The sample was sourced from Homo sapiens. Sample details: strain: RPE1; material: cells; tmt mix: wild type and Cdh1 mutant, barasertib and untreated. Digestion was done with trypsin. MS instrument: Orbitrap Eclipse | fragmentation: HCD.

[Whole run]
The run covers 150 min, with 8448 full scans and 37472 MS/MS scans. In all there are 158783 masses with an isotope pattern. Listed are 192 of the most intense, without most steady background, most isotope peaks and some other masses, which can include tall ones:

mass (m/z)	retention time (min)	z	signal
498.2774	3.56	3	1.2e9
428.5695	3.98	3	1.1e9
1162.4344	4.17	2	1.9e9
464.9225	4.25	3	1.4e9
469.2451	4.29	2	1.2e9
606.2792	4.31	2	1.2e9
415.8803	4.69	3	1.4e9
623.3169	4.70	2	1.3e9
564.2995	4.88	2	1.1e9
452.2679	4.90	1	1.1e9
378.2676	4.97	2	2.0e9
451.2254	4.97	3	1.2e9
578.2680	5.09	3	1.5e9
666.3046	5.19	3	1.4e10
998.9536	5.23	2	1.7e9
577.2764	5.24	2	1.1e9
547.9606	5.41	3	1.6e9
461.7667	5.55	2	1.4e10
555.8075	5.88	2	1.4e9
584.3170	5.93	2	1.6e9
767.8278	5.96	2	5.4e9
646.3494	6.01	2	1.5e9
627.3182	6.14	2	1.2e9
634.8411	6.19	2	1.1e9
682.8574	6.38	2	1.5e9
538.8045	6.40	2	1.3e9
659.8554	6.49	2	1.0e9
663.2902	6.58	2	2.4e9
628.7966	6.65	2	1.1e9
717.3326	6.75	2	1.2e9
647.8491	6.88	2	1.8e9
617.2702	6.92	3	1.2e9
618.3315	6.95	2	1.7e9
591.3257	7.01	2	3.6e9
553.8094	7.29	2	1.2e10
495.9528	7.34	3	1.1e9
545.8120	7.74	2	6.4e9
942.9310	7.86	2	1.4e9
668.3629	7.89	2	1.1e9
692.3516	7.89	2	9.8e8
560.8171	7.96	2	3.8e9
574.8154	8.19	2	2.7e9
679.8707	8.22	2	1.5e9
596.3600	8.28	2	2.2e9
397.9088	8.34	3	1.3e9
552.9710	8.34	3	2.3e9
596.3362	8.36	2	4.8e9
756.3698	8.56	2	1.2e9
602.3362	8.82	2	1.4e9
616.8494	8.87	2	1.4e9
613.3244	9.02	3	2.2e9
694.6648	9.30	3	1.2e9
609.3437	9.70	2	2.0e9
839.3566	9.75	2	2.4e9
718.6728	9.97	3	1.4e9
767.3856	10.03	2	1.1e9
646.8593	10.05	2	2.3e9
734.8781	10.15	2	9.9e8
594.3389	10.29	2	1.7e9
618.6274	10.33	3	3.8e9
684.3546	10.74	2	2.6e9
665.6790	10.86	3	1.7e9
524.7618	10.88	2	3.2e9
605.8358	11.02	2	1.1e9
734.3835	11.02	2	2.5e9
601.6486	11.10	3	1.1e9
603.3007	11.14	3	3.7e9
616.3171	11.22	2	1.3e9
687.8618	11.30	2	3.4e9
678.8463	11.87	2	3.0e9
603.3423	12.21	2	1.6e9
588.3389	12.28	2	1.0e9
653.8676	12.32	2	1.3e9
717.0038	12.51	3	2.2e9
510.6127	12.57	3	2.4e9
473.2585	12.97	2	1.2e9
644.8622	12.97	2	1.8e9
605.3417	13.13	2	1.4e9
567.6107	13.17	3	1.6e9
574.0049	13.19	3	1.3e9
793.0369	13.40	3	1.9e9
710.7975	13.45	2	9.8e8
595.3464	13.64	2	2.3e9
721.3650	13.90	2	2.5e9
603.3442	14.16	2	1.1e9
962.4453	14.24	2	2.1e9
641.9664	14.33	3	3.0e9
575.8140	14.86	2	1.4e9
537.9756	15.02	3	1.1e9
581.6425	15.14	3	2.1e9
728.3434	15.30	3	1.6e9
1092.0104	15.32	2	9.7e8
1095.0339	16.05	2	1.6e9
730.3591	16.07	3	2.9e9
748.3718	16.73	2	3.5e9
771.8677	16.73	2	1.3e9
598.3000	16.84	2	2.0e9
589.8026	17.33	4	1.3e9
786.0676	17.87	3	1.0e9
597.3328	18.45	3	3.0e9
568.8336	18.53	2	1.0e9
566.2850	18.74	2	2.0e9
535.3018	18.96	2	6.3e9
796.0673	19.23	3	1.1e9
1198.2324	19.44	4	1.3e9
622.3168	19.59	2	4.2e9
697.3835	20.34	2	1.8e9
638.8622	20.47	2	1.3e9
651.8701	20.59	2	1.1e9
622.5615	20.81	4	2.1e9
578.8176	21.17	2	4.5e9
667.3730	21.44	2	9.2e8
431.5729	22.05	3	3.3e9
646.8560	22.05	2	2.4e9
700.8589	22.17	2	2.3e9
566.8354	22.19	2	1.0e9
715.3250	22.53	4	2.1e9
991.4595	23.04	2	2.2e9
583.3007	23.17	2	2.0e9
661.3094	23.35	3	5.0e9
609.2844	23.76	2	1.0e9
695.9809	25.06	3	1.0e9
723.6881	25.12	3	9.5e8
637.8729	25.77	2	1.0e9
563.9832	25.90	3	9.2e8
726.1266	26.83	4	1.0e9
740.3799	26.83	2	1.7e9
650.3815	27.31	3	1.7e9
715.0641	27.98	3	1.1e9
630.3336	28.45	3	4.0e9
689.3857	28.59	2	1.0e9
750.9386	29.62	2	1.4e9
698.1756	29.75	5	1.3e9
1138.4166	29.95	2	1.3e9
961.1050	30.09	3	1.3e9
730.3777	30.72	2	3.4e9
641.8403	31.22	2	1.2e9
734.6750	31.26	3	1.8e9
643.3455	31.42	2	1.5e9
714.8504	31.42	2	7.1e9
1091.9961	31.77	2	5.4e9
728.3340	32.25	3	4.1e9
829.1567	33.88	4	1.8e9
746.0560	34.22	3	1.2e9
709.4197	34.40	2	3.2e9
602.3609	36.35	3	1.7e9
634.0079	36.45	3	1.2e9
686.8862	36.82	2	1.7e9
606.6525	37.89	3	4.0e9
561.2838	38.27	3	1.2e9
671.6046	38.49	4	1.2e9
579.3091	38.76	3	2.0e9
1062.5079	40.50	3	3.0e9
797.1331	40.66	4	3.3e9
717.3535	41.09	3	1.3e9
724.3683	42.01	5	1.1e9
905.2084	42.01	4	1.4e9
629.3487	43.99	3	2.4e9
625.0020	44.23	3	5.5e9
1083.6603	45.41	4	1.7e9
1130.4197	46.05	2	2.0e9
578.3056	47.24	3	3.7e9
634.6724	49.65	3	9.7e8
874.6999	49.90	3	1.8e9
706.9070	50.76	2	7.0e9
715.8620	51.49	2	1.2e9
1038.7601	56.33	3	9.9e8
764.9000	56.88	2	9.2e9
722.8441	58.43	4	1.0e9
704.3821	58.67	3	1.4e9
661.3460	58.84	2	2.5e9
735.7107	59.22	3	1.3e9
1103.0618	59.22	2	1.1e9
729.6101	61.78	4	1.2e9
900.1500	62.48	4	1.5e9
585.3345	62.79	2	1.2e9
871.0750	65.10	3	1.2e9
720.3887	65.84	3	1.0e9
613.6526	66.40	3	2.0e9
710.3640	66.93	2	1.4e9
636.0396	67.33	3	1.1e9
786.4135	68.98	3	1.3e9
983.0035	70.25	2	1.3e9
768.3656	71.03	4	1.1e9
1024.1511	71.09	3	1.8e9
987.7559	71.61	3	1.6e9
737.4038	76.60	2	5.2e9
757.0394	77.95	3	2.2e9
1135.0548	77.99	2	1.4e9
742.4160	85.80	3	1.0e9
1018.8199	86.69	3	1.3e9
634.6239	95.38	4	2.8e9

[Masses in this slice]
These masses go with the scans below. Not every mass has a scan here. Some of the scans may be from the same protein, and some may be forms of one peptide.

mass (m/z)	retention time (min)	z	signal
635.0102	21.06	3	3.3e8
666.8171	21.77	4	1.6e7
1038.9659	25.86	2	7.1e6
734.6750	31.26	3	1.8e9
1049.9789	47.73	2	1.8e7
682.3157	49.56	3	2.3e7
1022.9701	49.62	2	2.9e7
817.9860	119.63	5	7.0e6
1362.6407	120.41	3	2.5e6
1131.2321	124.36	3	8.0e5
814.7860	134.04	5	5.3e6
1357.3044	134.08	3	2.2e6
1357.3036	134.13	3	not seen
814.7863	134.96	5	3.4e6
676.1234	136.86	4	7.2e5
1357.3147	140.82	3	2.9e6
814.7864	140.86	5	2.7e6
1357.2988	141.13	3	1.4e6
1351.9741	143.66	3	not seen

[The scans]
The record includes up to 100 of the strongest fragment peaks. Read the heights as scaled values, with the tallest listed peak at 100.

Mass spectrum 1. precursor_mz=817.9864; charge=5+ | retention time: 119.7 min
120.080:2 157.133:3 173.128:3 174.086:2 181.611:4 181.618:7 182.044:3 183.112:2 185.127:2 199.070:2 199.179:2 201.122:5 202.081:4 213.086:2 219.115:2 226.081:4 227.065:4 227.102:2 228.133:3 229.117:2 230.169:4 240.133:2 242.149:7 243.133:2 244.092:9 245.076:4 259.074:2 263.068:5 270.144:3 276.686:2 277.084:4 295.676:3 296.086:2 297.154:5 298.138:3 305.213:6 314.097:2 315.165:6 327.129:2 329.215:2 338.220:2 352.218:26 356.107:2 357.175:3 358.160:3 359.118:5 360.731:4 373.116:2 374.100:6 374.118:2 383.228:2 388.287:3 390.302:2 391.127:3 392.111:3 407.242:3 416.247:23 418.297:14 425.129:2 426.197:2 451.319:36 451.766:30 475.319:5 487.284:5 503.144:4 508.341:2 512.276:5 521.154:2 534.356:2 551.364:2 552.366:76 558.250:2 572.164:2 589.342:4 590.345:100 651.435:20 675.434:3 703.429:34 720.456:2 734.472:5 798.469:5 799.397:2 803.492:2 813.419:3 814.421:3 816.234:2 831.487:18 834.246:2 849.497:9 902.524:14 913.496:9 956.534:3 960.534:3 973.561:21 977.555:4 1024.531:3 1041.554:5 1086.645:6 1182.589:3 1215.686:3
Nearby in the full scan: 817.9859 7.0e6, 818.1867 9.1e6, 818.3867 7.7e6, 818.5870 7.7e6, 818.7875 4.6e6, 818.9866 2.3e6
Fragment ions: y1+ +K[+304.2071] = 451.319, y2+ +T = 552.366, y2++ = 276.686, y3+ +V = 651.435, y4+ +M[+15.9949] = 798.469, y5+ +D = 913.496, y6+ +Q = 1041.554, b1+ +[+304.2071]-I = 418.297, b2+ +G = 475.319, b3+ +D = 590.345, b4+ +L = 703.429, b5+ +Q = 831.487, b6+ +A = 902.524, b7+ +A = 973.561, b8+ +I = 1086.645, b9+ +E = 1215.686, y2-H2O+ = 534.356, y4-CH4SO+ = 734.472, y5-CH4SO+ = 849.497, y6-CH4SO+ = 977.555, y6-NH3+ = 1024.531, y6-H2O++ = 512.276, b7-NH3+ = 956.534, a1+ = 390.302, a4+ = 675.434, a5+ = 803.492, int(AI-CO) = 157.133, int(VT-CO) = 173.128, int(VT-H2O) = 183.112, int(AI) = 185.127, int(VT) = 201.122, int(EN-H2O) = 226.081, int(ED-H2O) = 227.065, int(IN) = 228.133, int(DL) = 229.117, int(LQ) = 242.149, int(IE) = 243.133, int(EN) = 244.092, int(ED) = 245.076, int(EM[+15.9949]-H2O) = 259.074, int(DM[+15.9949]) = 263.068, int(EM[+15.9949]) = 277.084, int(EDE-H2O) = 356.107, int(DLQ) = 357.175, int(IED) = 358.160, int(DEN) = 359.118, int(DEM[+15.9949]-H2O) = 374.100, int(EDE) = 374.118, int(QDM[+15.9949]) = 391.127, int(DEM[+15.9949]) = 392.111, int(EDEM[+15.9949]) = 521.154, tag ion = 305.213
Top candidate: [+304.2071]-IGDLQAAIEDEM[+15.9949]ESDENEDLINS[+79.9663]LQDM[+15.9949]VTK[+304.2071]
Certainty: 55%
Also possible: [+304.2071]-IGDLQAAIEDEM[+15.9949]ES[+79.9663]DENEDLINSLQDM[+15.9949]VTK[+304.2071] (prob. 40%)

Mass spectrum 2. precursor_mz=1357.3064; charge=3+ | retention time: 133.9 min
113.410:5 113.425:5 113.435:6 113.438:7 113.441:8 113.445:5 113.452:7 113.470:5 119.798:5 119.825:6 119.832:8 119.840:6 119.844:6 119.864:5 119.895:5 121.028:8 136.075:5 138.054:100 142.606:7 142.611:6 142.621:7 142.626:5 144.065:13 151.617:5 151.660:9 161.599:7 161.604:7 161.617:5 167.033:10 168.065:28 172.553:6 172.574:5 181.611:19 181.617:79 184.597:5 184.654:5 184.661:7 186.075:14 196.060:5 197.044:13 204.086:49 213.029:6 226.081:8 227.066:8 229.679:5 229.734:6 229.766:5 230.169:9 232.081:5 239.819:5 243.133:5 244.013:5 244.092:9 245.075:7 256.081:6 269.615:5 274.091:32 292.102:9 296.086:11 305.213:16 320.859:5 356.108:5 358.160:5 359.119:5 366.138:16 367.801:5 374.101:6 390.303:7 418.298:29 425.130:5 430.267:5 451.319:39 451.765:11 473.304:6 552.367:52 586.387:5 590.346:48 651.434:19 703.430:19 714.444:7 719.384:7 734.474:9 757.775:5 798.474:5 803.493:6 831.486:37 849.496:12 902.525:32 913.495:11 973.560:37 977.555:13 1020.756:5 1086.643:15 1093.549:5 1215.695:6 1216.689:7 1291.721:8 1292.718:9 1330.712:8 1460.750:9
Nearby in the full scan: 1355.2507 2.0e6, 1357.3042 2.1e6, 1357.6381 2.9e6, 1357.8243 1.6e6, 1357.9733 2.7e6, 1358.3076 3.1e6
Fragment ions: y1+ +K[+304.2071] = 451.319, y2+ +T = 552.367, y3+ +V = 651.434, y4+ +M[+15.9949] = 798.474, y5+ +D = 913.495, b1+ +[+304.2071]-I = 418.298, b3+ +GD = 590.346, b4+ +L = 703.430, b5+ +Q = 831.486, b6+ +A = 902.525, b7+ +A = 973.560, b8+ +I = 1086.643, b9+ +E = 1215.695, b10+ +D = 1330.712, y4-CH4SO+ = 734.474, y5-CH4SO+ = 849.496, y6-CH4SO+ = 977.555, a1+ = 390.303, a5+ = 803.493, int(IED) = 358.160, int(DEN) = 359.119, tag ion = 305.213, b9+ iso1 = 1216.689
Top candidate: [+304.2071]-IGDLQAAIEDEMESDENEDLINS[+79.9663]LQDM[+15.9949]VTK[+304.2071]
Certainty: 70%
Also possible: [+304.2071]-IGDLQAAIEDEMES[+79.9663]DENEDLINSLQDM[+15.9949]VTK[+304.2071] (prob. 20%)

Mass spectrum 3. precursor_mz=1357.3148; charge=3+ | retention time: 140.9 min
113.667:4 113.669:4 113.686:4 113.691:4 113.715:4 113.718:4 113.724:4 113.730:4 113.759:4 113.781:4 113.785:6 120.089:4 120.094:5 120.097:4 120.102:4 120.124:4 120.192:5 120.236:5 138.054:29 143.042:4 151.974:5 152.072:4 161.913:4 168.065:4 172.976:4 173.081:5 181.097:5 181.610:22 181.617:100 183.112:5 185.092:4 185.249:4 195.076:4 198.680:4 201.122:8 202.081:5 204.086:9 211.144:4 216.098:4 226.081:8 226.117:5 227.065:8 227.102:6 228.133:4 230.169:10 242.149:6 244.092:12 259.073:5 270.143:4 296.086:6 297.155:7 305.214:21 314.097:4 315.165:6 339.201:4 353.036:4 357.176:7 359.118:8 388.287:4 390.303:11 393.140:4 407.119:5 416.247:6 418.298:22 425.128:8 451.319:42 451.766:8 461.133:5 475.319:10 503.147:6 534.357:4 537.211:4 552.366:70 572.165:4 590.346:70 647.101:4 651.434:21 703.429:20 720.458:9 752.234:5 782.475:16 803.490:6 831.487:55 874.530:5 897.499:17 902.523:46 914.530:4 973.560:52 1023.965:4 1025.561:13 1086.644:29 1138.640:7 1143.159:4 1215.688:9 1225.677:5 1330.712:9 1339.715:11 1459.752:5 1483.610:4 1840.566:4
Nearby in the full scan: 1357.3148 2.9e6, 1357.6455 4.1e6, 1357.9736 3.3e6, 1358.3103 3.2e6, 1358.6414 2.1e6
Fragment ions: y1+ +K[+304.2071] = 451.319, y2+ +T = 552.366, y3+ +V = 651.434, y4+ +M = 782.475, y5+ +D = 897.499, y6+ +Q = 1025.561, y7+ +L = 1138.640, y8+ +S = 1225.677, y9+ +N = 1339.715, b1+ +[+304.2071]-I = 418.298, b2+ +G = 475.319, b3+ +D = 590.346, b4+ +L = 703.429, b5+ +Q = 831.487, b6+ +A = 902.523, b7+ +A = 973.560, b8+ +I = 1086.644, b9+ +E = 1215.688, b10+ +D = 1330.712, b11+ +E = 1459.752, y2-H2O+ = 534.357, a1+ = 390.303, a5+ = 803.490, a6+ = 874.530, int(SL-H2O) = 183.112, int(SL) = 201.122, int(NS) = 202.081, int(EN-CO) = 216.098, int(EN-H2O) = 226.081, int(IN) = 228.133, int(LQ) = 242.149, int(EN) = 244.092, int(INS-H2O) = 297.155, int(INS) = 315.165, int(DLQ) = 357.176, int(DEN) = 359.118, tag ion = 305.214
Top candidate: [+304.2071]-IGDLQAAIEDEM[+15.9949]ES[+79.9663]DENEDLINSLQDMVTK[+304.2071]
Certainty: 90%

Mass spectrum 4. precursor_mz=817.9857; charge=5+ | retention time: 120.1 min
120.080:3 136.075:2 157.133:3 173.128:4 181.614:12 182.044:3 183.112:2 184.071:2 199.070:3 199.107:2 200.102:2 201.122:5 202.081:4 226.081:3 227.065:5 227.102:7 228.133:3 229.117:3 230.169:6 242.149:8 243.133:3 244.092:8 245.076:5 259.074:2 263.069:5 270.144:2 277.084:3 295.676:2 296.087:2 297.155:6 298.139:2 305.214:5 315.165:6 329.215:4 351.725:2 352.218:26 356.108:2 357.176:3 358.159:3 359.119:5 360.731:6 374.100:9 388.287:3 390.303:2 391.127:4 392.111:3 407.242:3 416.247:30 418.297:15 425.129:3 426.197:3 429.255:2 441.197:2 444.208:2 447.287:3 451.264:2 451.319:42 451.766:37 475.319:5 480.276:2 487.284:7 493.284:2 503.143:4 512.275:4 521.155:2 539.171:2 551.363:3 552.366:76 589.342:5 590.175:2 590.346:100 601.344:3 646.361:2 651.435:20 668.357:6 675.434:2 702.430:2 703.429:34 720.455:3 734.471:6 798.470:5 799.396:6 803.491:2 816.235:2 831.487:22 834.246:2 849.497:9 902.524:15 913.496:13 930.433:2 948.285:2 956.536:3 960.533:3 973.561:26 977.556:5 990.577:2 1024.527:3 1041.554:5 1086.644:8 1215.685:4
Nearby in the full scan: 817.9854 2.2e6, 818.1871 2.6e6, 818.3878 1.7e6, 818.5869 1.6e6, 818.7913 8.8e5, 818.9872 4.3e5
Compared with scan 3, the neutral mass is about 15.97 Da heavier. The peaks in common include that scan's b5+, b6+, b7+, b8+, b9+, y1+, y2+ and y3+. Moved by the same mass: that scan's y6+ to 1041.554.
Fragment ions: y1+ +K[+304.2071] = 451.319, y2+ +T = 552.366, y3+ +V = 651.435, y4+ +M[+15.9949] = 798.470, y5+ +D = 913.496, y6+ +Q = 1041.554, b1+ +[+304.2071]-I = 418.297, b2+ +G = 475.319, b3+ +D = 590.346, b4+ +L = 703.429, b5+ +Q = 831.487, b6+ +A = 902.524, b7+ +A = 973.561, b8+ +I = 1086.644, b9+ +E = 1215.685, y4-CH4SO+ = 734.471, y5-CH4SO+ = 849.497, y6-CH4SO+ = 977.556, y6-NH3+ = 1024.527, y6-H2O++ = 512.275, b7-NH3+ = 956.536, a1+ = 390.303, a4+ = 675.434, a5+ = 803.491, int(VT-CO) = 173.128, int(VT-H2O) = 183.112, int(QA) = 200.102, int(VT) = 201.122, int(EN-H2O) = 226.081, int(ED-H2O) = 227.065, int(IN) = 228.133, int(DL) = 229.117, int(LQ) = 242.149, int(IE) = 243.133, int(EN) = 244.092, int(ED) = 245.076, int(EM[+15.9949]-H2O) = 259.074, int(DM[+15.9949]) = 263.069, int(EM[+15.9949]) = 277.084, int(DLQ) = 357.176, int(IED) = 358.159, int(DEN) = 359.119, int(DEM[+15.9949]-H2O) = 374.100, int(QDM[+15.9949]) = 391.127, int(DEM[+15.9949]) = 392.111, int(EDEM[+15.9949]) = 521.155, tag ion = 305.214
Top candidate: [+304.2071]-IGDLQAAIEDEM[+15.9949]ESDENEDLINS[+79.9663]LQDM[+15.9949]VTK[+304.2071]
Certainty: 60%
Also possible: [+304.2071]-IGDLQAAIEDEM[+15.9949]ES[+79.9663]DENEDLINSLQDM[+15.9949]VTK[+304.2071] (prob. 35%)

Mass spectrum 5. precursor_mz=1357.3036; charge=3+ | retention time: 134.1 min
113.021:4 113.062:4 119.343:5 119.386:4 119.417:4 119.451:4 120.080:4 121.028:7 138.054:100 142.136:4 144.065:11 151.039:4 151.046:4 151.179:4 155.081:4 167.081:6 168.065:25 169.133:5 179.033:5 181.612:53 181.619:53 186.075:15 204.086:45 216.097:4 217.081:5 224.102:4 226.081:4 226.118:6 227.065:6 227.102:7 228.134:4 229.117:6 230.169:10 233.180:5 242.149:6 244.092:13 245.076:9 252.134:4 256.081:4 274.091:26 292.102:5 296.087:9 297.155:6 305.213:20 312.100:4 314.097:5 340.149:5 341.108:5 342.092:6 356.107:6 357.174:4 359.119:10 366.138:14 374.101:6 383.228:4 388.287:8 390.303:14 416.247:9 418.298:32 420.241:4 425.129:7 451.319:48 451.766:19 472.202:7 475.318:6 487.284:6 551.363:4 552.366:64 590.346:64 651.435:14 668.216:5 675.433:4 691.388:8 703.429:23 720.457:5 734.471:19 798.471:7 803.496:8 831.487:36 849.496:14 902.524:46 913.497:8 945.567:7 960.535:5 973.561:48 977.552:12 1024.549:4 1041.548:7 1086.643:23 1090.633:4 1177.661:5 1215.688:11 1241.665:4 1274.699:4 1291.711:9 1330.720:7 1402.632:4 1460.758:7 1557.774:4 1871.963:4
Same precursor as scan 3, but 7 min earlier. A modification may sit on another residue here, which would move the fragments between the two sites. Shared peaks include scan 3's b6+, b7+, b8+, b9+, b10+, y1+, y2+ and y3+.
Fragment ions: y1+ +K[+304.2071] = 451.319, y2+ +T = 552.366, y3+ +V = 651.435, y4+ +M[+15.9949] = 798.471, y5+ +D = 913.497, y6+ +Q = 1041.548, y8+ +SL = 1241.665, b1+ +[+304.2071]-I = 418.298, b2+ +G = 475.318, b3+ +D = 590.346, b4+ +L = 703.429, b5+ +Q = 831.487, b6+ +A = 902.524, b7+ +A = 973.561, b8+ +I = 1086.643, b9+ +E = 1215.688, b10+ +D = 1330.720, y4-CH4SO+ = 734.471, y5-CH4SO+ = 849.496, y6-CH4SO+ = 977.552, y7-CH4SO+ = 1090.633, y9-CH4SO+ = 1291.711, a1+ = 390.303, a4+ = 675.433, a5+ = 803.496, a7+ = 945.567, int(DEN-H2O) = 341.108, int(DLQ) = 357.174, int(DEN) = 359.119, int(NEDL) = 472.202, tag ion = 305.213
Top candidate: [+304.2071]-IGDLQAAIEDEMES[+79.9663]DENEDLINSLQDM[+15.9949]VTK[+304.2071]
Certainty: 85%
Also possible: [+304.2071]-IGDLQAAIEDEMESDENEDLINS[+79.9663]LQDM[+15.9949]VTK[+304.2071] (prob. 10%)

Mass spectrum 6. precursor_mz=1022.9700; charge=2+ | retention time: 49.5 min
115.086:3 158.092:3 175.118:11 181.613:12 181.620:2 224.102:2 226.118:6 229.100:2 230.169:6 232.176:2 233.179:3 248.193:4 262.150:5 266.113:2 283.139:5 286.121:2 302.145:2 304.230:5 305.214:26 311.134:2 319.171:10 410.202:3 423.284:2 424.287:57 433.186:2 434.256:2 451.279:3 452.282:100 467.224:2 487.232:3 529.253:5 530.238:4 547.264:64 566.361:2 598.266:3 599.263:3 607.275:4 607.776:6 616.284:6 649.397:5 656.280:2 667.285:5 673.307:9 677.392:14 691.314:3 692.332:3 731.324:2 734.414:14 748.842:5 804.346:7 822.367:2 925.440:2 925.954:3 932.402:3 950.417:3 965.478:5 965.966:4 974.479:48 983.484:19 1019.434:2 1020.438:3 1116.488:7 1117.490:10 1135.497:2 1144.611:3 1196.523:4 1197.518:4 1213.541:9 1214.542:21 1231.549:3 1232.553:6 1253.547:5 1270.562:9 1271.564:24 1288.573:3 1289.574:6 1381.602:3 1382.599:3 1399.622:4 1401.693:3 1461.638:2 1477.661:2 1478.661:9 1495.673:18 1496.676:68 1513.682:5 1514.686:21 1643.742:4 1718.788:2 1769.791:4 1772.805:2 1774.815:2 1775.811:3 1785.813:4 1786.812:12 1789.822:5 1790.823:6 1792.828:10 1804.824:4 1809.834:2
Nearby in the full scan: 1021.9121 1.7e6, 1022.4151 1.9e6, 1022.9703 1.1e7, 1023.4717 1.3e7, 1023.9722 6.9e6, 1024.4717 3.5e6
Fragment ions: y1+ +R = 175.118, y2+ +S = 262.150, y3+ +G = 319.171, y5+ +PM = 547.264, b1+ +[+304.2071]-F = 452.282, b3+ +PQ = 677.392, b4+ +G = 734.414, y1-NH3+ = 158.092, y3-NH3+ = 302.145, y4-NH3+ = 433.186, y5-H2O+ = 529.253, y5-NH3+ = 530.238, y6-H3PO4+ = 616.284, y7-H3PO4+ = 673.307, y8-H3PO4+ = 804.346, y9-H3PO4+ = 932.402, y10-H3PO4+ = 1019.434, y11-H3PO4+ = 1116.488, y12-H3PO4+ = 1213.541, y12-H3PO4++ = 607.275, y13-H3PO4+ = 1270.562, y15-H3PO4+ = 1495.673, a1+ = 424.287, a3+ = 649.397, int(PQ) = 226.118, int(PM) = 229.100, int(PQG) = 283.139, int(PMG) = 286.121, int(PPSQ) = 410.202, int(PPSQMG) = 598.266, tag ion = 305.214, y12-H3PO4++ iso1 = 607.776, y10-H3PO4+ iso1 = 1020.438
Top candidate: [+304.2071]-FPQGPPSQMGS[+79.9663]PMGSR
Certainty: 90%
Also possible: [+304.2071]-FPQGPPS[+79.9663]QMGSPMGSR (prob. 5%)

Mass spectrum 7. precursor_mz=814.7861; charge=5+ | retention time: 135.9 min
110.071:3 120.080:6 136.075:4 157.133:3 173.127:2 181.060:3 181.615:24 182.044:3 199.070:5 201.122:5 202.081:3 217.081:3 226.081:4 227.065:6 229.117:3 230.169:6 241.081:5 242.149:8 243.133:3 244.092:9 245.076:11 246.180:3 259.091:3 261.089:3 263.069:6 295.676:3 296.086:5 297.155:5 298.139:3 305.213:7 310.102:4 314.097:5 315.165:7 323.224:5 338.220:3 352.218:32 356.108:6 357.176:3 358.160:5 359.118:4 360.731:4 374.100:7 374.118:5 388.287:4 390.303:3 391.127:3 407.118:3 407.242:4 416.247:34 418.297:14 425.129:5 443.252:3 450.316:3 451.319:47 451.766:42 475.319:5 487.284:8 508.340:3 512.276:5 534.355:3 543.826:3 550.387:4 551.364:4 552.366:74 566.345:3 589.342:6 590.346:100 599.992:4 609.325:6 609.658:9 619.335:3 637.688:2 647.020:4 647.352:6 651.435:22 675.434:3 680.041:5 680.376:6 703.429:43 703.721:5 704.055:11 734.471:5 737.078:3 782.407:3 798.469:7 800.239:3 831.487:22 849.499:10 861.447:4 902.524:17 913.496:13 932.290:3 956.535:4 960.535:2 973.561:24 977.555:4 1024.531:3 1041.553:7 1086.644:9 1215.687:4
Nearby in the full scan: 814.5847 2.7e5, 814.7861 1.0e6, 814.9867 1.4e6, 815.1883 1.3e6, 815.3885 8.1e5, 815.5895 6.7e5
Same neutral mass as scan 5, at another charge, but 2 min later. A modification may sit on another residue here, which would move the fragments between the two sites. The peaks in common include scan 5's b8+, b9+, y1+, y2+, y3+, y4+, y5+ and y6+.
Fragment ions: y1+ +K[+304.2071] = 451.319, y2+ +T = 552.366, y3+ +V = 651.435, y4+ +M[+15.9949] = 798.469, y5+ +D = 913.496, y6+ +Q = 1041.553, b1+ +[+304.2071]-I = 418.297, b2+ +G = 475.319, b3+ +D = 590.346, b4+ +L = 703.429, b5+ +Q = 831.487, b6+ +A = 902.524, b7+ +A = 973.561, b8+ +I = 1086.644, b9+ +E = 1215.687, y2-H2O+ = 534.355, y4-CH4SO+ = 734.471, y5-CH4SO+ = 849.499, y6-CH4SO+ = 977.555, y6-NH3+ = 1024.531, y6-H2O++ = 512.276, b7-NH3+ = 956.535, a1+ = 390.303, a4+ = 675.434, int(VT-CO) = 173.127, int(ES-H2O) = 199.070, int(VT) = 201.122, int(ES) = 217.081, int(EN-H2O) = 226.081, int(ED-H2O) = 227.065, int(DL) = 229.117, int(LQ) = 242.149, int(IE) = 243.133, int(EN) = 244.092, int(ED) = 245.076, int(EM) = 261.089, int(DM[+15.9949]) = 263.069, int(EDE-H2O) = 356.108, int(DLQ) = 357.176, int(IED) = 358.160, int(DEN) = 359.118, int(EDE) = 374.118, int(QDM[+15.9949]) = 391.127, tag ion = 305.213
Top candidate: [+304.2071]-IGDLQAAIEDEMESDENEDLINS[+79.9663]LQDM[+15.9949]VTK[+304.2071]
Certainty: 65%
Also possible: [+304.2071]-IGDLQAAIEDEMES[+79.9663]DENEDLINSLQDM[+15.9949]VTK[+304.2071] (prob. 35%)

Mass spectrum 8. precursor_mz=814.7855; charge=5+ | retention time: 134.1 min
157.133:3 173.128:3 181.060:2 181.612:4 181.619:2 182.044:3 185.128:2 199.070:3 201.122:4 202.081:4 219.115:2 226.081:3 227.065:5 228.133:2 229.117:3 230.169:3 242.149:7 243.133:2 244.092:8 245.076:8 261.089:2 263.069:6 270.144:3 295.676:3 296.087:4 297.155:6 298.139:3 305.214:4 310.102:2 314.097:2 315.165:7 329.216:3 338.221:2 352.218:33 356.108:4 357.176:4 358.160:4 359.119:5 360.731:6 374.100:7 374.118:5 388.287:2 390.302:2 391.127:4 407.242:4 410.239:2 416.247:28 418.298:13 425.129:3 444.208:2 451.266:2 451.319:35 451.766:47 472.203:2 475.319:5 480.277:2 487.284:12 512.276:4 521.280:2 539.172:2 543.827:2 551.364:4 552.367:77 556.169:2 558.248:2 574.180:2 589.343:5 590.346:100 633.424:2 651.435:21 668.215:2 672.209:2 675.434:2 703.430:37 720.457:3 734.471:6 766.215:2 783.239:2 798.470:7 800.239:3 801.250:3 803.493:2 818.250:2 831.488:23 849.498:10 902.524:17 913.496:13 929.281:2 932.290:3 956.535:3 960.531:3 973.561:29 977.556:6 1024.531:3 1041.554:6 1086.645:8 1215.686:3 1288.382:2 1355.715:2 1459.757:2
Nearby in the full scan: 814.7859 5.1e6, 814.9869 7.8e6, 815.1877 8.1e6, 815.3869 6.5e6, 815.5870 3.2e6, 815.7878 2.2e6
The same neutral mass as scan 5, in a different charge state and at about the same time. Recurring here: that scan's b8+, b9+, y1+, y2+, y3+, y4+, y5+ and y6+.
Fragment ions: y1+ +K[+304.2071] = 451.319, y2+ +T = 552.367, y3+ +V = 651.435, y4+ +M[+15.9949] = 798.470, y5+ +D = 913.496, y6+ +Q = 1041.554, y6++ = 521.280, y9+ +NSL = 1355.715, b1+ +[+304.2071]-I = 418.298, b2+ +G = 475.319, b3+ +D = 590.346, b4+ +L = 703.430, b5+ +Q = 831.488, b6+ +A = 902.524, b7+ +A = 973.561, b8+ +I = 1086.645, b9+ +E = 1215.686, b11+ +DE = 1459.757, y3-H2O+ = 633.424, y4-CH4SO+ = 734.471, y5-CH4SO+ = 849.498, y6-CH4SO+ = 977.556, y6-NH3+ = 1024.531, y6-H2O++ = 512.276, b7-NH3+ = 956.535, a1+ = 390.302, a4+ = 675.434, a5+ = 803.493, int(AI-CO) = 157.133, int(SL-CO) = 173.128, int(AI) = 185.128, int(SL) = 201.122, int(NS) = 202.081, int(EN-H2O) = 226.081, int(ED-H2O) = 227.065, int(IN) = 228.133, int(DL) = 229.117, int(LQ) = 242.149, int(IE) = 243.133, int(EN) = 244.092, int(ED) = 245.076, int(EM) = 261.089, int(DM[+15.9949]) = 263.069, int(INS-H2O) = 297.155, int(INS) = 315.165, int(EDE-H2O) = 356.108, int(DLQ) = 357.176, int(IED) = 358.160, int(DEN) = 359.119, int(EDE) = 374.118, int(QDM[+15.9949]) = 391.127, int(SLQD) = 444.208, int(NEDL) = 472.203, tag ion = 305.214
Top candidate: [+304.2071]-IGDLQAAIEDEMES[+79.9663]DENEDLINSLQDM[+15.9949]VTK[+304.2071]
Certainty: 85%
Also possible: [+304.2071]-IGDLQAAIEDEMESDENEDLINS[+79.9663]LQDM[+15.9949]VTK[+304.2071] (prob. 10%)

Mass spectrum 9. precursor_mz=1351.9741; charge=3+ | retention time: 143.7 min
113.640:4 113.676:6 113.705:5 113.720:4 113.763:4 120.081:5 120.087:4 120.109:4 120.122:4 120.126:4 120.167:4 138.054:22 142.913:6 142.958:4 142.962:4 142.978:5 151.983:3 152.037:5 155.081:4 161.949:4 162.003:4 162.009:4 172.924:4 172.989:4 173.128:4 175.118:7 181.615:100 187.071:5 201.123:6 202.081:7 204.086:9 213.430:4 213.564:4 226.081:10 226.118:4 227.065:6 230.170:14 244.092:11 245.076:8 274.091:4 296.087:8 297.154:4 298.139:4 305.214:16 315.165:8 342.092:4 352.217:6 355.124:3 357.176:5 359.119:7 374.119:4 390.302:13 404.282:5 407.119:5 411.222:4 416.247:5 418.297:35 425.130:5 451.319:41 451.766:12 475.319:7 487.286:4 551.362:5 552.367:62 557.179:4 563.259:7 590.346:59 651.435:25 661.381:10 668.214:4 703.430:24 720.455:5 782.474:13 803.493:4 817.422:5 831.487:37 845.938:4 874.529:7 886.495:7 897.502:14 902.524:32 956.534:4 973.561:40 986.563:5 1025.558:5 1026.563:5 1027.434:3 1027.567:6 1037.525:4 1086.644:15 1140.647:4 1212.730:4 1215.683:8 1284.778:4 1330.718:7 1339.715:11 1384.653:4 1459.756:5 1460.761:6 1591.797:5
Relative to scan 5, the neutral mass is about 15.99 Da lighter. The peaks in common include scan 5's b6+, b7+, b8+, b9+, b10+, y1+, y2+ and y3+. Shifted by that mass: scan 5's y4+ to 782.474, y5+ to 897.502, y6+ to 1025.558.
Fragment ions: y1+ +K[+304.2071] = 451.319, y2+ +T = 552.367, y3+ +V = 651.435, y4+ +M = 782.474, y5+ +D = 897.502, y6+ +Q = 1025.558, y9+ +NSL = 1339.715, b1+ +[+304.2071]-I = 418.297, b2+ +G = 475.319, b3+ +D = 590.346, b4+ +L = 703.430, b5+ +Q = 831.487, b6+ +A = 902.524, b7+ +A = 973.561, b8+ +I = 1086.644, b9+ +E = 1215.683, b10+ +D = 1330.718, b11+ +E = 1459.756, b7-NH3+ = 956.534, a1+ = 390.302, a5+ = 803.493, a6+ = 874.529, int(SL-CO) = 173.128, int(SL) = 201.123, int(NS) = 202.081, int(EN-H2O) = 226.081, int(ED-H2O) = 227.065, int(EN) = 244.092, int(ED) = 245.076, int(INS-H2O) = 297.154, int(INS) = 315.165, int(DLQ) = 357.176, int(DEN) = 359.119, int(EDE) = 374.119, tag ion = 305.214, y6+ iso1 = 1026.563, y6+ iso2 = 1027.567, b11+ iso1 = 1460.761
Top candidate: [+304.2071]-IGDLQAAIEDEMES[+79.9663]DENEDLINSLQDMVTK[+304.2071]
Certainty: 90%
Also possible: [+304.2071]-IGDLQAAIEDEMESDENEDLINS[+79.9663]LQDMVTK[+304.2071] (prob. 10%)

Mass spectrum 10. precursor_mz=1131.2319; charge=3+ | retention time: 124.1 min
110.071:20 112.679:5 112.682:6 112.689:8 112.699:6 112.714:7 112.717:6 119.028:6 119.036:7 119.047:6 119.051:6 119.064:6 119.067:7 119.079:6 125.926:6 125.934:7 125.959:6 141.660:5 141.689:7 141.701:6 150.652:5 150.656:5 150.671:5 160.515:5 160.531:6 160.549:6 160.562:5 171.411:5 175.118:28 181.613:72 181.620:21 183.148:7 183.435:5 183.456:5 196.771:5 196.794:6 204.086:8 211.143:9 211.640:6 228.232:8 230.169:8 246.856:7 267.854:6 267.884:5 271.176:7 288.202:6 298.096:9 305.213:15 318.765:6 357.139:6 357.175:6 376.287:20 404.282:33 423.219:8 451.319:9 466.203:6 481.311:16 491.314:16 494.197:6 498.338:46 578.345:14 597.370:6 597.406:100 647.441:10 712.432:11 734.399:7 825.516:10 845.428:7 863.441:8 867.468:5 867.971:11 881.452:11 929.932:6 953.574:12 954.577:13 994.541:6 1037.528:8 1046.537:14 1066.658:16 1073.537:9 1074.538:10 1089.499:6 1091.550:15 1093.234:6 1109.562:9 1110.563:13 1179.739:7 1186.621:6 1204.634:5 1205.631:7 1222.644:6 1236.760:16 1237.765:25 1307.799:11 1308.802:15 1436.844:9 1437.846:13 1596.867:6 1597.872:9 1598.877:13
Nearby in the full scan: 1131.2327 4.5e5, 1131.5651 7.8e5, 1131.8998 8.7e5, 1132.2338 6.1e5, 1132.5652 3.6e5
Fragment ions: y1+ +R = 175.118, y2+ +L = 288.202, y4+ +PL = 498.338, y5+ +V = 597.406, y6+ +D = 712.432, y7+ +L = 825.516, y8+ +Q = 953.574, y9+ +L = 1066.658, y10+ +L = 1179.739, y11+ +G = 1236.760, y12+ +A = 1307.799, y13+ +E = 1436.844, y14+ +C[+57.0215] = 1596.867, y15++ +H = 867.468, b1+ +[+304.2071]-V = 404.282, b2+ +S = 491.314, b3+ +S = 578.345, b6+ +SSE = 881.452, b7+ +L = 994.541, b8+ +D = 1109.562, b9+ +L = 1222.644, y2-NH3+ = 271.176, y4-NH3+ = 481.311, b5-H2O+ = 734.399, b6-H2O+ = 863.441, b8-H2O+ = 1091.550, b9-H2O+ = 1204.634, a1+ = 376.287, int(LP-CO) = 183.148, int(LP) = 211.143, int(HC[+57.0215]) = 298.096, int(QLD) = 357.175, immonium H = 110.071, tag ion = 305.213, y8+ iso1 = 954.577, b9-H2O+ iso1 = 1205.631, y11+ iso1 = 1237.765, y12+ iso1 = 1308.802, y13+ iso1 = 1437.846, y14+ iso1 = 1597.872, y14+ iso2 = 1598.877
Top candidate: [+304.2071]-VSSSSELDLPS[+79.9663]GDHC[+57.0215]EAGLLQLDVPLLR
Certainty: 95%

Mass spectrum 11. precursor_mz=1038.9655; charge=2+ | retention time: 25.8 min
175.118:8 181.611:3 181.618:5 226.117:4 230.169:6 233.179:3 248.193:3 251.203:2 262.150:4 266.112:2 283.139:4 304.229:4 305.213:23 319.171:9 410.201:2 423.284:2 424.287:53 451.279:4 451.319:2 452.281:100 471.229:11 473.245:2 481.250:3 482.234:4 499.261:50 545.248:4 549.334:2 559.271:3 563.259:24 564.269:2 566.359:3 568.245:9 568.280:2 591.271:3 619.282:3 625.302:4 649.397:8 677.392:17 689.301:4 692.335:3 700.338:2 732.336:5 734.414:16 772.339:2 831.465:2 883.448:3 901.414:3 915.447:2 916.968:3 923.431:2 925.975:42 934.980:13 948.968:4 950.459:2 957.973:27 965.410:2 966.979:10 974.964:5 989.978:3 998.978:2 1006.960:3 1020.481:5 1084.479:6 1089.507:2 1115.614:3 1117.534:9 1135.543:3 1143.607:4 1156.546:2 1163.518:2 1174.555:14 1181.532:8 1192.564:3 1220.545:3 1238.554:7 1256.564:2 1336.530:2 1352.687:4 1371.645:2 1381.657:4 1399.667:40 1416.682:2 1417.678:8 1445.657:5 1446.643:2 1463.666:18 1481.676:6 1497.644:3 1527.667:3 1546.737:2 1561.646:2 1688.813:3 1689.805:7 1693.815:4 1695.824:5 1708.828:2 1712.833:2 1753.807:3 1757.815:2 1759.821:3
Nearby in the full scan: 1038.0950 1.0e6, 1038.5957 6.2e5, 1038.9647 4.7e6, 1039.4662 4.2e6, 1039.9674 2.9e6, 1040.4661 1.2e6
Against scan 6, the neutral mass is about 31.99 Da heavier. The peaks in common include that scan's b1+, b3+, b4+, y1+, y2+ and y3+.
Fragment ions: y1+ +R = 175.118, y2+ +S = 262.150, y3+ +G = 319.171, y5+ +PM[+15.9949] = 563.259, b1+ +[+304.2071]-F = 452.281, b2+ +P = 549.334, b3+ +Q = 677.392, b4+ +G = 734.414, b5+ +P = 831.465, b8+ +PSQ = 1143.607, y5-CH4SO+ = 499.261, y5-H2O+ = 545.248, y7-H3PO4+ = 689.301, y13-CH4SO+ = 1336.530, y15-H3PO4+ = 1527.667, y15-CH4SO+ = 1561.646, b11-H3PO4+ = 1416.682, b11-NH3+ = 1497.644, a1+ = 424.287, a3+ = 649.397, a8+ = 1115.614, p-H3PO4++ = 989.978, p-CH4SO++ = 1006.960, int(PQG) = 283.139, int(PPSQ) = 410.201, tag ion = 305.213
Top candidate: [+304.2071]-FPQGPPSQM[+15.9949]GS[+79.9663]PM[+15.9949]GSR
Certainty: 99%

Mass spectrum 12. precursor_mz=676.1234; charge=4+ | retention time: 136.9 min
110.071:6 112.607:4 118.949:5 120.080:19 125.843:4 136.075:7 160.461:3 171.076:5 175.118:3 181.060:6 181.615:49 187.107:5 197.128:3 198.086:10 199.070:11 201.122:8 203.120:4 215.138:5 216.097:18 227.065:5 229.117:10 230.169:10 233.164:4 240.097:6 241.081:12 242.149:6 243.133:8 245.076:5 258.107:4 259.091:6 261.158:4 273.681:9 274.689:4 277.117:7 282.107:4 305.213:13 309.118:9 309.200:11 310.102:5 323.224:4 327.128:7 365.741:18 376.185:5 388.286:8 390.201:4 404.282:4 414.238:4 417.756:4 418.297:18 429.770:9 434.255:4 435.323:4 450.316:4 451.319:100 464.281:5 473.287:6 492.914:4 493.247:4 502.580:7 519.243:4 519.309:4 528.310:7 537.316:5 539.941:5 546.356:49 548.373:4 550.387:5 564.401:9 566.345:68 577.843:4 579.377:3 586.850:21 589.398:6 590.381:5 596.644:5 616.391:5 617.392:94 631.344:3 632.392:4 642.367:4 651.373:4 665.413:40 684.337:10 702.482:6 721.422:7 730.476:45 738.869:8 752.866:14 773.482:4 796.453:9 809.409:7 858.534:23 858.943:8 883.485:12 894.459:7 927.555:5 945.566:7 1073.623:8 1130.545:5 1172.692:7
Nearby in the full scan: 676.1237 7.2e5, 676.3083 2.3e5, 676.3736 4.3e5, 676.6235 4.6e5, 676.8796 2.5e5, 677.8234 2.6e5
Fragment ions: y1+ +K[+304.2071] = 451.319, y2+ +D = 566.345, y3+ +V = 665.413, y4+ +M = 796.453, y5+ +S = 883.485, b1+ +[+304.2071]-L = 418.297, b2+ +Q = 546.356, b3+ +A = 617.392, b4+ +L = 730.476, b5+ +Q = 858.534, b6+ +S = 945.566, b7+ +Q = 1073.623, b8+ +V = 1172.692, b6-H2O+ = 927.555, a3+ = 589.398, a4+ = 702.482, int(QS-H2O) = 198.086, int(VE-CO) = 201.122, int(LE-CO) = 215.138, int(QS) = 216.097, int(VE) = 229.117, int(FL-CO) = 233.164, int(EQ-H2O) = 240.097, int(LQ) = 242.149, int(LE) = 243.133, int(EQ) = 258.107, int(FL) = 261.158, int(EF) = 277.117, int(VEF) = 376.185, int(EFL) = 390.201, int(EFLE) = 519.243, immonium F = 120.080, tag ion = 305.213
Top candidate: [+304.2071]-LQALQSQVEFLEQSMVDK[+304.2071]
Certainty: 99%

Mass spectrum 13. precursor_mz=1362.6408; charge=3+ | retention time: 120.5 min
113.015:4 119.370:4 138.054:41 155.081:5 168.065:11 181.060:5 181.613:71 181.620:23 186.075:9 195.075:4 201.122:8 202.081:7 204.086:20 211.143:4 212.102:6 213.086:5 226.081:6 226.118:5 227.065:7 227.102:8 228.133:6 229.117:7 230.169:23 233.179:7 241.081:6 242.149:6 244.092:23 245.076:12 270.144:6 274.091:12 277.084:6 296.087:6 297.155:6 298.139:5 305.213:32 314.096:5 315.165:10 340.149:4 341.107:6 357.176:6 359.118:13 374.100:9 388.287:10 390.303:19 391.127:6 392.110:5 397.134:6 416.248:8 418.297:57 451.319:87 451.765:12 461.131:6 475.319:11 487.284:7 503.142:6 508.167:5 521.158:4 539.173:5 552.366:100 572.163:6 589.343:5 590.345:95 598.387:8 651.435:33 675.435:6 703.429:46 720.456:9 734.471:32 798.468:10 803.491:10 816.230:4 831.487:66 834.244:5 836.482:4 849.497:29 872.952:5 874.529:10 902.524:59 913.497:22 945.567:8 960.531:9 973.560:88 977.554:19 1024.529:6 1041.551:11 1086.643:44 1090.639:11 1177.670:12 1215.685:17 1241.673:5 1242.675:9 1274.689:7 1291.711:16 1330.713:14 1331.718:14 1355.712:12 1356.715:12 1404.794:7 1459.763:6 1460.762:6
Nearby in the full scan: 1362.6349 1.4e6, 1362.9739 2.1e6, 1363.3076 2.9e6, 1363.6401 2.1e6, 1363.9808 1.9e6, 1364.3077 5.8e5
Against scan 3, this peptide measures about 15.98 Da heavier. Recurring here: scan 3's b7+, b8+, b9+, b10+, b11+, y1+, y2+ and y3+. Shifted by that mass: scan 3's y4+ to 798.468, y5+ to 913.497, y6+ to 1041.551, y8+ to 1241.673, y9+ to 1355.712.
Fragment ions: y1+ +K[+304.2071] = 451.319, y2+ +T = 552.366, y3+ +V = 651.435, y4+ +M[+15.9949] = 798.468, y5+ +D = 913.497, y6+ +Q = 1041.551, y8+ +SL = 1241.673, y9+ +N = 1355.712, b1+ +[+304.2071]-I = 418.297, b2+ +G = 475.319, b3+ +D = 590.345, b4+ +L = 703.429, b5+ +Q = 831.487, b6+ +A = 902.524, b7+ +A = 973.560, b8+ +I = 1086.643, b9+ +E = 1215.685, b10+ +D = 1330.713, b11+ +E = 1459.763, y4-CH4SO+ = 734.471, y5-CH4SO+ = 849.497, y6-CH4SO+ = 977.554, y6-NH3+ = 1024.529, y7-CH4SO+ = 1090.639, y8-CH4SO+ = 1177.670, y9-CH4SO+ = 1291.711, y10-CH4SO+ = 1404.794, a1+ = 390.303, a4+ = 675.435, a5+ = 803.491, a6+ = 874.529, a7+ = 945.567, int(SL) = 201.122, int(NS) = 202.081, int(EN-H2O) = 226.081, int(ED-H2O) = 227.065, int(IN) = 228.133, int(DL) = 229.117, int(LQ) = 242.149, int(EN) = 244.092, int(ED) = 245.076, int(EM[+15.9949]) = 277.084, int(INS-H2O) = 297.155, int(INS) = 315.165, int(DEN-H2O) = 341.107, int(DLQ) = 357.176, int(DEN) = 359.118, int(DEM[+15.9949]-H2O) = 374.100, int(QDM[+15.9949]) = 391.127, int(DEM[+15.9949]) = 392.110, tag ion = 305.213, b10+ iso1 = 1331.718, y9+ iso1 = 1356.715, b11+ iso1 = 1460.762
Top candidate: [+304.2071]-IGDLQAAIEDEM[+15.9949]ES[+79.9663]DENEDLINSLQDM[+15.9949]VTK[+304.2071]
Certainty: 98%

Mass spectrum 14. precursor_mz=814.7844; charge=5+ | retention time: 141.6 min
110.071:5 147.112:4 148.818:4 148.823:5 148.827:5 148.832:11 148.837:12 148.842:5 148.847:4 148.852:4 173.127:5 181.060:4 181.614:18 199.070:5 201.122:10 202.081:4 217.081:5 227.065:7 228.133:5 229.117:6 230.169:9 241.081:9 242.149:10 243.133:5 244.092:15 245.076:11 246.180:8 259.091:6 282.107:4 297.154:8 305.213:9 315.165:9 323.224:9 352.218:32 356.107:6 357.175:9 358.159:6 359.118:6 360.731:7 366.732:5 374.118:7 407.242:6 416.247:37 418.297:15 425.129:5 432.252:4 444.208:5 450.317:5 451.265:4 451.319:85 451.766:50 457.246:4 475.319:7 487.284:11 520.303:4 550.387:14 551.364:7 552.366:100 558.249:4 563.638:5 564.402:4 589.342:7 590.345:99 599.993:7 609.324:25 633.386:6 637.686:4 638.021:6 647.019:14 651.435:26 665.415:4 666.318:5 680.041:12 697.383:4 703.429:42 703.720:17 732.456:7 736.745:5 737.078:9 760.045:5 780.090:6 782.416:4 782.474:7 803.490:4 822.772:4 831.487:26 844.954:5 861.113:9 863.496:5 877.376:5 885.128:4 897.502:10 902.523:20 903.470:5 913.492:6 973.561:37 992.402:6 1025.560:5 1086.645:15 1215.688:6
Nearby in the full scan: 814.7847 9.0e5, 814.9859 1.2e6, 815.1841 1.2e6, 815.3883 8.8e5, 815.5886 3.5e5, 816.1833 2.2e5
The same neutral mass as scan 5, at another charge, but 8 min later. A modification may sit on another residue here, which would move the fragments between the two sites. Shared peaks include scan 5's b5+, b6+, b7+, b8+, b9+, y1+, y2+ and y3+.
Fragment ions: y1+ +K[+304.2071] = 451.319, y2+ +T = 552.366, y3+ +V = 651.435, y4+ +M = 782.474, y5+ +D = 897.502, y6+ +Q = 1025.560, b1+ +[+304.2071]-I = 418.297, b2+ +G = 475.319, b3+ +D = 590.345, b4+ +L = 703.429, b5+ +Q = 831.487, b6+ +A = 902.523, b7+ +A = 973.561, b8+ +I = 1086.645, b9+ +E = 1215.688, a5+ = 803.490, int(VT-CO) = 173.127, int(ES-H2O) = 199.070, int(VT) = 201.122, int(ES) = 217.081, int(ED-H2O) = 227.065, int(IN) = 228.133, int(DL) = 229.117, int(LQ) = 242.149, int(IE) = 243.133, int(EN) = 244.092, int(ED) = 245.076, int(EDE-H2O) = 356.107, int(DLQ) = 357.175, int(IED) = 358.159, int(DEN) = 359.118, int(EDE) = 374.118, tag ion = 305.213
Top candidate: [+304.2071]-IGDLQAAIEDEM[+15.9949]ESDENEDLINS[+79.9663]LQDMVTK[+304.2071]
Certainty: 55%
Also possible: [+304.2071]-IGDLQAAIEDEM[+15.9949]ES[+79.9663]DENEDLINSLQDMVTK[+304.2071] (prob. 45%)

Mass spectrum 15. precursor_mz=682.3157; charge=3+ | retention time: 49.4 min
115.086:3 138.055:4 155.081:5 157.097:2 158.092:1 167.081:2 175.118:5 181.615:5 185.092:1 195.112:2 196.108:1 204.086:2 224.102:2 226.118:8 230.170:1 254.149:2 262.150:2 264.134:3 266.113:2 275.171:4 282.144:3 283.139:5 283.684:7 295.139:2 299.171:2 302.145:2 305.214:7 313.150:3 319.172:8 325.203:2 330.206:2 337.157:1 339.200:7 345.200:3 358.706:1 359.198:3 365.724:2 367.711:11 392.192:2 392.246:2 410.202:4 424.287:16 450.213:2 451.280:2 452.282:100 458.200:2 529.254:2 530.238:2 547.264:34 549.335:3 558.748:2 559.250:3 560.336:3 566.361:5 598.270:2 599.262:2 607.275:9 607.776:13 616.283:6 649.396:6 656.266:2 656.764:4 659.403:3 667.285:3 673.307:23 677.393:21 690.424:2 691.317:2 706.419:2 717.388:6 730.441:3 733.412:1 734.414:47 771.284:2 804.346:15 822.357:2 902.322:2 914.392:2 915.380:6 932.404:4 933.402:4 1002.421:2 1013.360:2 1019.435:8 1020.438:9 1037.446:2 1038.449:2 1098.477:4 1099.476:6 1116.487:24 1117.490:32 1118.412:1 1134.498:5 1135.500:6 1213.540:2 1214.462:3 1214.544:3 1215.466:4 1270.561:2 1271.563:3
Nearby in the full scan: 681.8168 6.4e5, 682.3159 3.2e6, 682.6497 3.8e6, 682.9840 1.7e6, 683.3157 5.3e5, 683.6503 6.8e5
Same neutral mass as scan 6, at another charge and at about the same time. The peaks in common include that scan's b1+, b3+, b4+, y1+, y2+, y3+ and y5+.
Fragment ions: y1+ +R = 175.118, y2+ +S = 262.150, y3+ +G = 319.172, y4+ +M = 450.213, y5+ +P = 547.264, y7+ +GS[+79.9663] = 771.284, y8+ +M = 902.322, y11+ +PSQ = 1214.462, y12++ +P = 656.266, b1+ +[+304.2071]-F = 452.282, b2+ +P = 549.335, b3+ +Q = 677.393, b4+ +G = 734.414, y1-NH3+ = 158.092, y3-NH3+ = 302.145, y5-H2O+ = 529.254, y5-NH3+ = 530.238, y6-H3PO4+ = 616.283, y7-H3PO4+ = 673.307, y7-H3PO4++ = 337.157, y8-H3PO4+ = 804.346, y9-H3PO4+ = 932.404, y9-NH3+ = 1013.360, y10-H3PO4+ = 1019.435, y11-H3PO4+ = 1116.487, y11-H3PO4++ = 558.748, y12-H3PO4+ = 1213.540, y12-H3PO4++ = 607.275, y13-H3PO4+ = 1270.561, b4-NH3+ = 717.388, a1+ = 424.287, a3+ = 649.396, a4+ = 706.419, int(GP) = 155.081, int(PS-CO) = 157.097, int(PS-H2O) = 167.081, int(PS) = 185.092, int(PP) = 195.112, int(PQ) = 226.118, int(PPS-H2O) = 264.134, int(PPS) = 282.144, int(PQG) = 283.139, int(PSQ-H2O) = 295.139, int(PSQ) = 313.150, int(PPSQ) = 410.202, tag ion = 305.214, y12++ iso1 = 656.764, y9-H3PO4+ iso1 = 933.402, y10-H3PO4+ iso1 = 1020.438, y11-H3PO4+ iso1 = 1117.490, y13-H3PO4+ iso1 = 1271.563
Top candidate: [+304.2071]-FPQGPPSQMGS[+79.9663]PMGSR
Certainty: 99%

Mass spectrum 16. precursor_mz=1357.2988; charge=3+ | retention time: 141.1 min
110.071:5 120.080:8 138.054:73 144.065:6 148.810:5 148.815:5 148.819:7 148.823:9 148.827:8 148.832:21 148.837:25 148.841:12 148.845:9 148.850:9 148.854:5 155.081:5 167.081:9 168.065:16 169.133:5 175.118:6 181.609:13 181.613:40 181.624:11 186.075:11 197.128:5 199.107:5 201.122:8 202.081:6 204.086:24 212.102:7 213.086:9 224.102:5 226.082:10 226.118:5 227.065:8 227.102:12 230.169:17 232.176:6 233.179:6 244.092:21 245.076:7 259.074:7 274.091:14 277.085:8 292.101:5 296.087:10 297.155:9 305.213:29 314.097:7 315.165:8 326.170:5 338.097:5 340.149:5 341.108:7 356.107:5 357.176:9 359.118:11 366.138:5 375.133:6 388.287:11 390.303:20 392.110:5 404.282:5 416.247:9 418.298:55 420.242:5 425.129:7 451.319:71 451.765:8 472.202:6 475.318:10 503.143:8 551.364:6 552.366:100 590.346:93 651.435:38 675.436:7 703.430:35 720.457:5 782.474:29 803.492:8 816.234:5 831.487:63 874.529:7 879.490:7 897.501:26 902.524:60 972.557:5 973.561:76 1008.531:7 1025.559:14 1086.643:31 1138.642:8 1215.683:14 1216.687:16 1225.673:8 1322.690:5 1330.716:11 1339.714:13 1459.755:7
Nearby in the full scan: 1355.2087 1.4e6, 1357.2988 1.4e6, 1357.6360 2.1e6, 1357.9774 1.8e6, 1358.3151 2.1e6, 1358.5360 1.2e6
Same precursor as scan 5, but 7 min later. A modification may sit on another residue here, which would move the fragments between the two sites. The peaks in common include that scan's b6+, b7+, b8+, b9+, b10+, y1+, y2+ and y3+.
Fragment ions: y1+ +K[+304.2071] = 451.319, y2+ +T = 552.366, y3+ +V = 651.435, y4+ +M = 782.474, y5+ +D = 897.501, y6+ +Q = 1025.559, y7+ +L = 1138.642, y8+ +S = 1225.673, y9+ +N = 1339.714, b1+ +[+304.2071]-I = 418.298, b2+ +G = 475.318, b3+ +D = 590.346, b4+ +L = 703.430, b5+ +Q = 831.487, b6+ +A = 902.524, b7+ +A = 973.561, b8+ +I = 1086.643, b9+ +E = 1215.683, b10+ +D = 1330.716, b11+ +E = 1459.755, y5-H2O+ = 879.490, y6-NH3+ = 1008.531, y9-NH3+ = 1322.690, a1+ = 390.303, a4+ = 675.436, a5+ = 803.492, a6+ = 874.529, int(SL) = 201.122, int(NS) = 202.081, int(EN-H2O) = 226.082, int(ED-H2O) = 227.065, int(EN) = 244.092, int(ED) = 245.076, int(EM[+15.9949]-H2O) = 259.074, int(EM[+15.9949]) = 277.085, int(INS-H2O) = 297.155, int(INS) = 315.165, int(DEN-H2O) = 341.108, int(DLQ) = 357.176, int(DEN) = 359.118, int(QDM) = 375.133, int(DEM[+15.9949]) = 392.110, int(NEDL) = 472.202, tag ion = 305.213, b9+ iso1 = 1216.687
Top candidate: [+304.2071]-IGDLQAAIEDEM[+15.9949]ES[+79.9663]DENEDLINSLQDMVTK[+304.2071]
Certainty: 90%

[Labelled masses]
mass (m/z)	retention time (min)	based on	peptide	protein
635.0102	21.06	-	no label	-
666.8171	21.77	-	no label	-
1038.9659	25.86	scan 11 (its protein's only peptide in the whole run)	[+304.2071]-FPQGPPSQM[+15.9949]GS[+79.9663]PM[+15.9949]GSR	PSPC1 (rests on one peptide)
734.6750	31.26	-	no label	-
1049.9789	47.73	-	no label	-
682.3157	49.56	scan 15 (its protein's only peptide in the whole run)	[+304.2071]-FPQGPPSQMGS[+79.9663]PMGSR	PSPC1 (rests on one peptide)
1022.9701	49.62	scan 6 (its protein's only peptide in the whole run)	[+304.2071]-FPQGPPSQMGS[+79.9663]PMGSR (site uncertain)	PSPC1 (rests on one peptide)
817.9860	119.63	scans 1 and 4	[+304.2071]-IGDLQAAIEDEM[+15.9949]ESDENEDLINS[+79.9663]LQDM[+15.9949]VTK[+304.2071] (site uncertain)	MYO18A
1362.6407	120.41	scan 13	[+304.2071]-IGDLQAAIEDEM[+15.9949]ES[+79.9663]DENEDLINSLQDM[+15.9949]VTK[+304.2071]	MYO18A
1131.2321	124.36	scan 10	[+304.2071]-VSSSSELDLPS[+79.9663]GDHC[+57.0215]EAGLLQLDVPLLR	MYO18A
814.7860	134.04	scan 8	[+304.2071]-IGDLQAAIEDEMES[+79.9663]DENEDLINSLQDM[+15.9949]VTK[+304.2071] (site uncertain)	MYO18A
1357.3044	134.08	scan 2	[+304.2071]-IGDLQAAIEDEMESDENEDLINS[+79.9663]LQDM[+15.9949]VTK[+304.2071] (site uncertain)	MYO18A
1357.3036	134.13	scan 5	[+304.2071]-IGDLQAAIEDEMES[+79.9663]DENEDLINSLQDM[+15.9949]VTK[+304.2071] (site uncertain)	MYO18A
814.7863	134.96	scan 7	[+304.2071]-IGDLQAAIEDEMESDENEDLINS[+79.9663]LQDM[+15.9949]VTK[+304.2071] (site uncertain)	MYO18A
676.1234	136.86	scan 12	[+304.2071]-LQALQSQVEFLEQSMVDK[+304.2071]	MYO18A
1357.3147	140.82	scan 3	[+304.2071]-IGDLQAAIEDEM[+15.9949]ES[+79.9663]DENEDLINSLQDMVTK[+304.2071]	MYO18A
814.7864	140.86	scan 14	[+304.2071]-IGDLQAAIEDEM[+15.9949]ESDENEDLINS[+79.9663]LQDMVTK[+304.2071] (site uncertain)	MYO18A
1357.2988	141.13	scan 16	[+304.2071]-IGDLQAAIEDEM[+15.9949]ES[+79.9663]DENEDLINSLQDMVTK[+304.2071]	MYO18A
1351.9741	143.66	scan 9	[+304.2071]-IGDLQAAIEDEMES[+79.9663]DENEDLINSLQDMVTK[+304.2071] (site uncertain)	MYO18A

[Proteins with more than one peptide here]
- Scans 1, 2, 3, 4, 5, 7, 8, 9, 10, 12, 13, 14 and 16: 3 peptides of Unconventional myosin-XVIIIa (MYO18A, Q92614). These scans cover residues 1066-1093, 1797-1814 and 1929-1958 of its 2054 residues.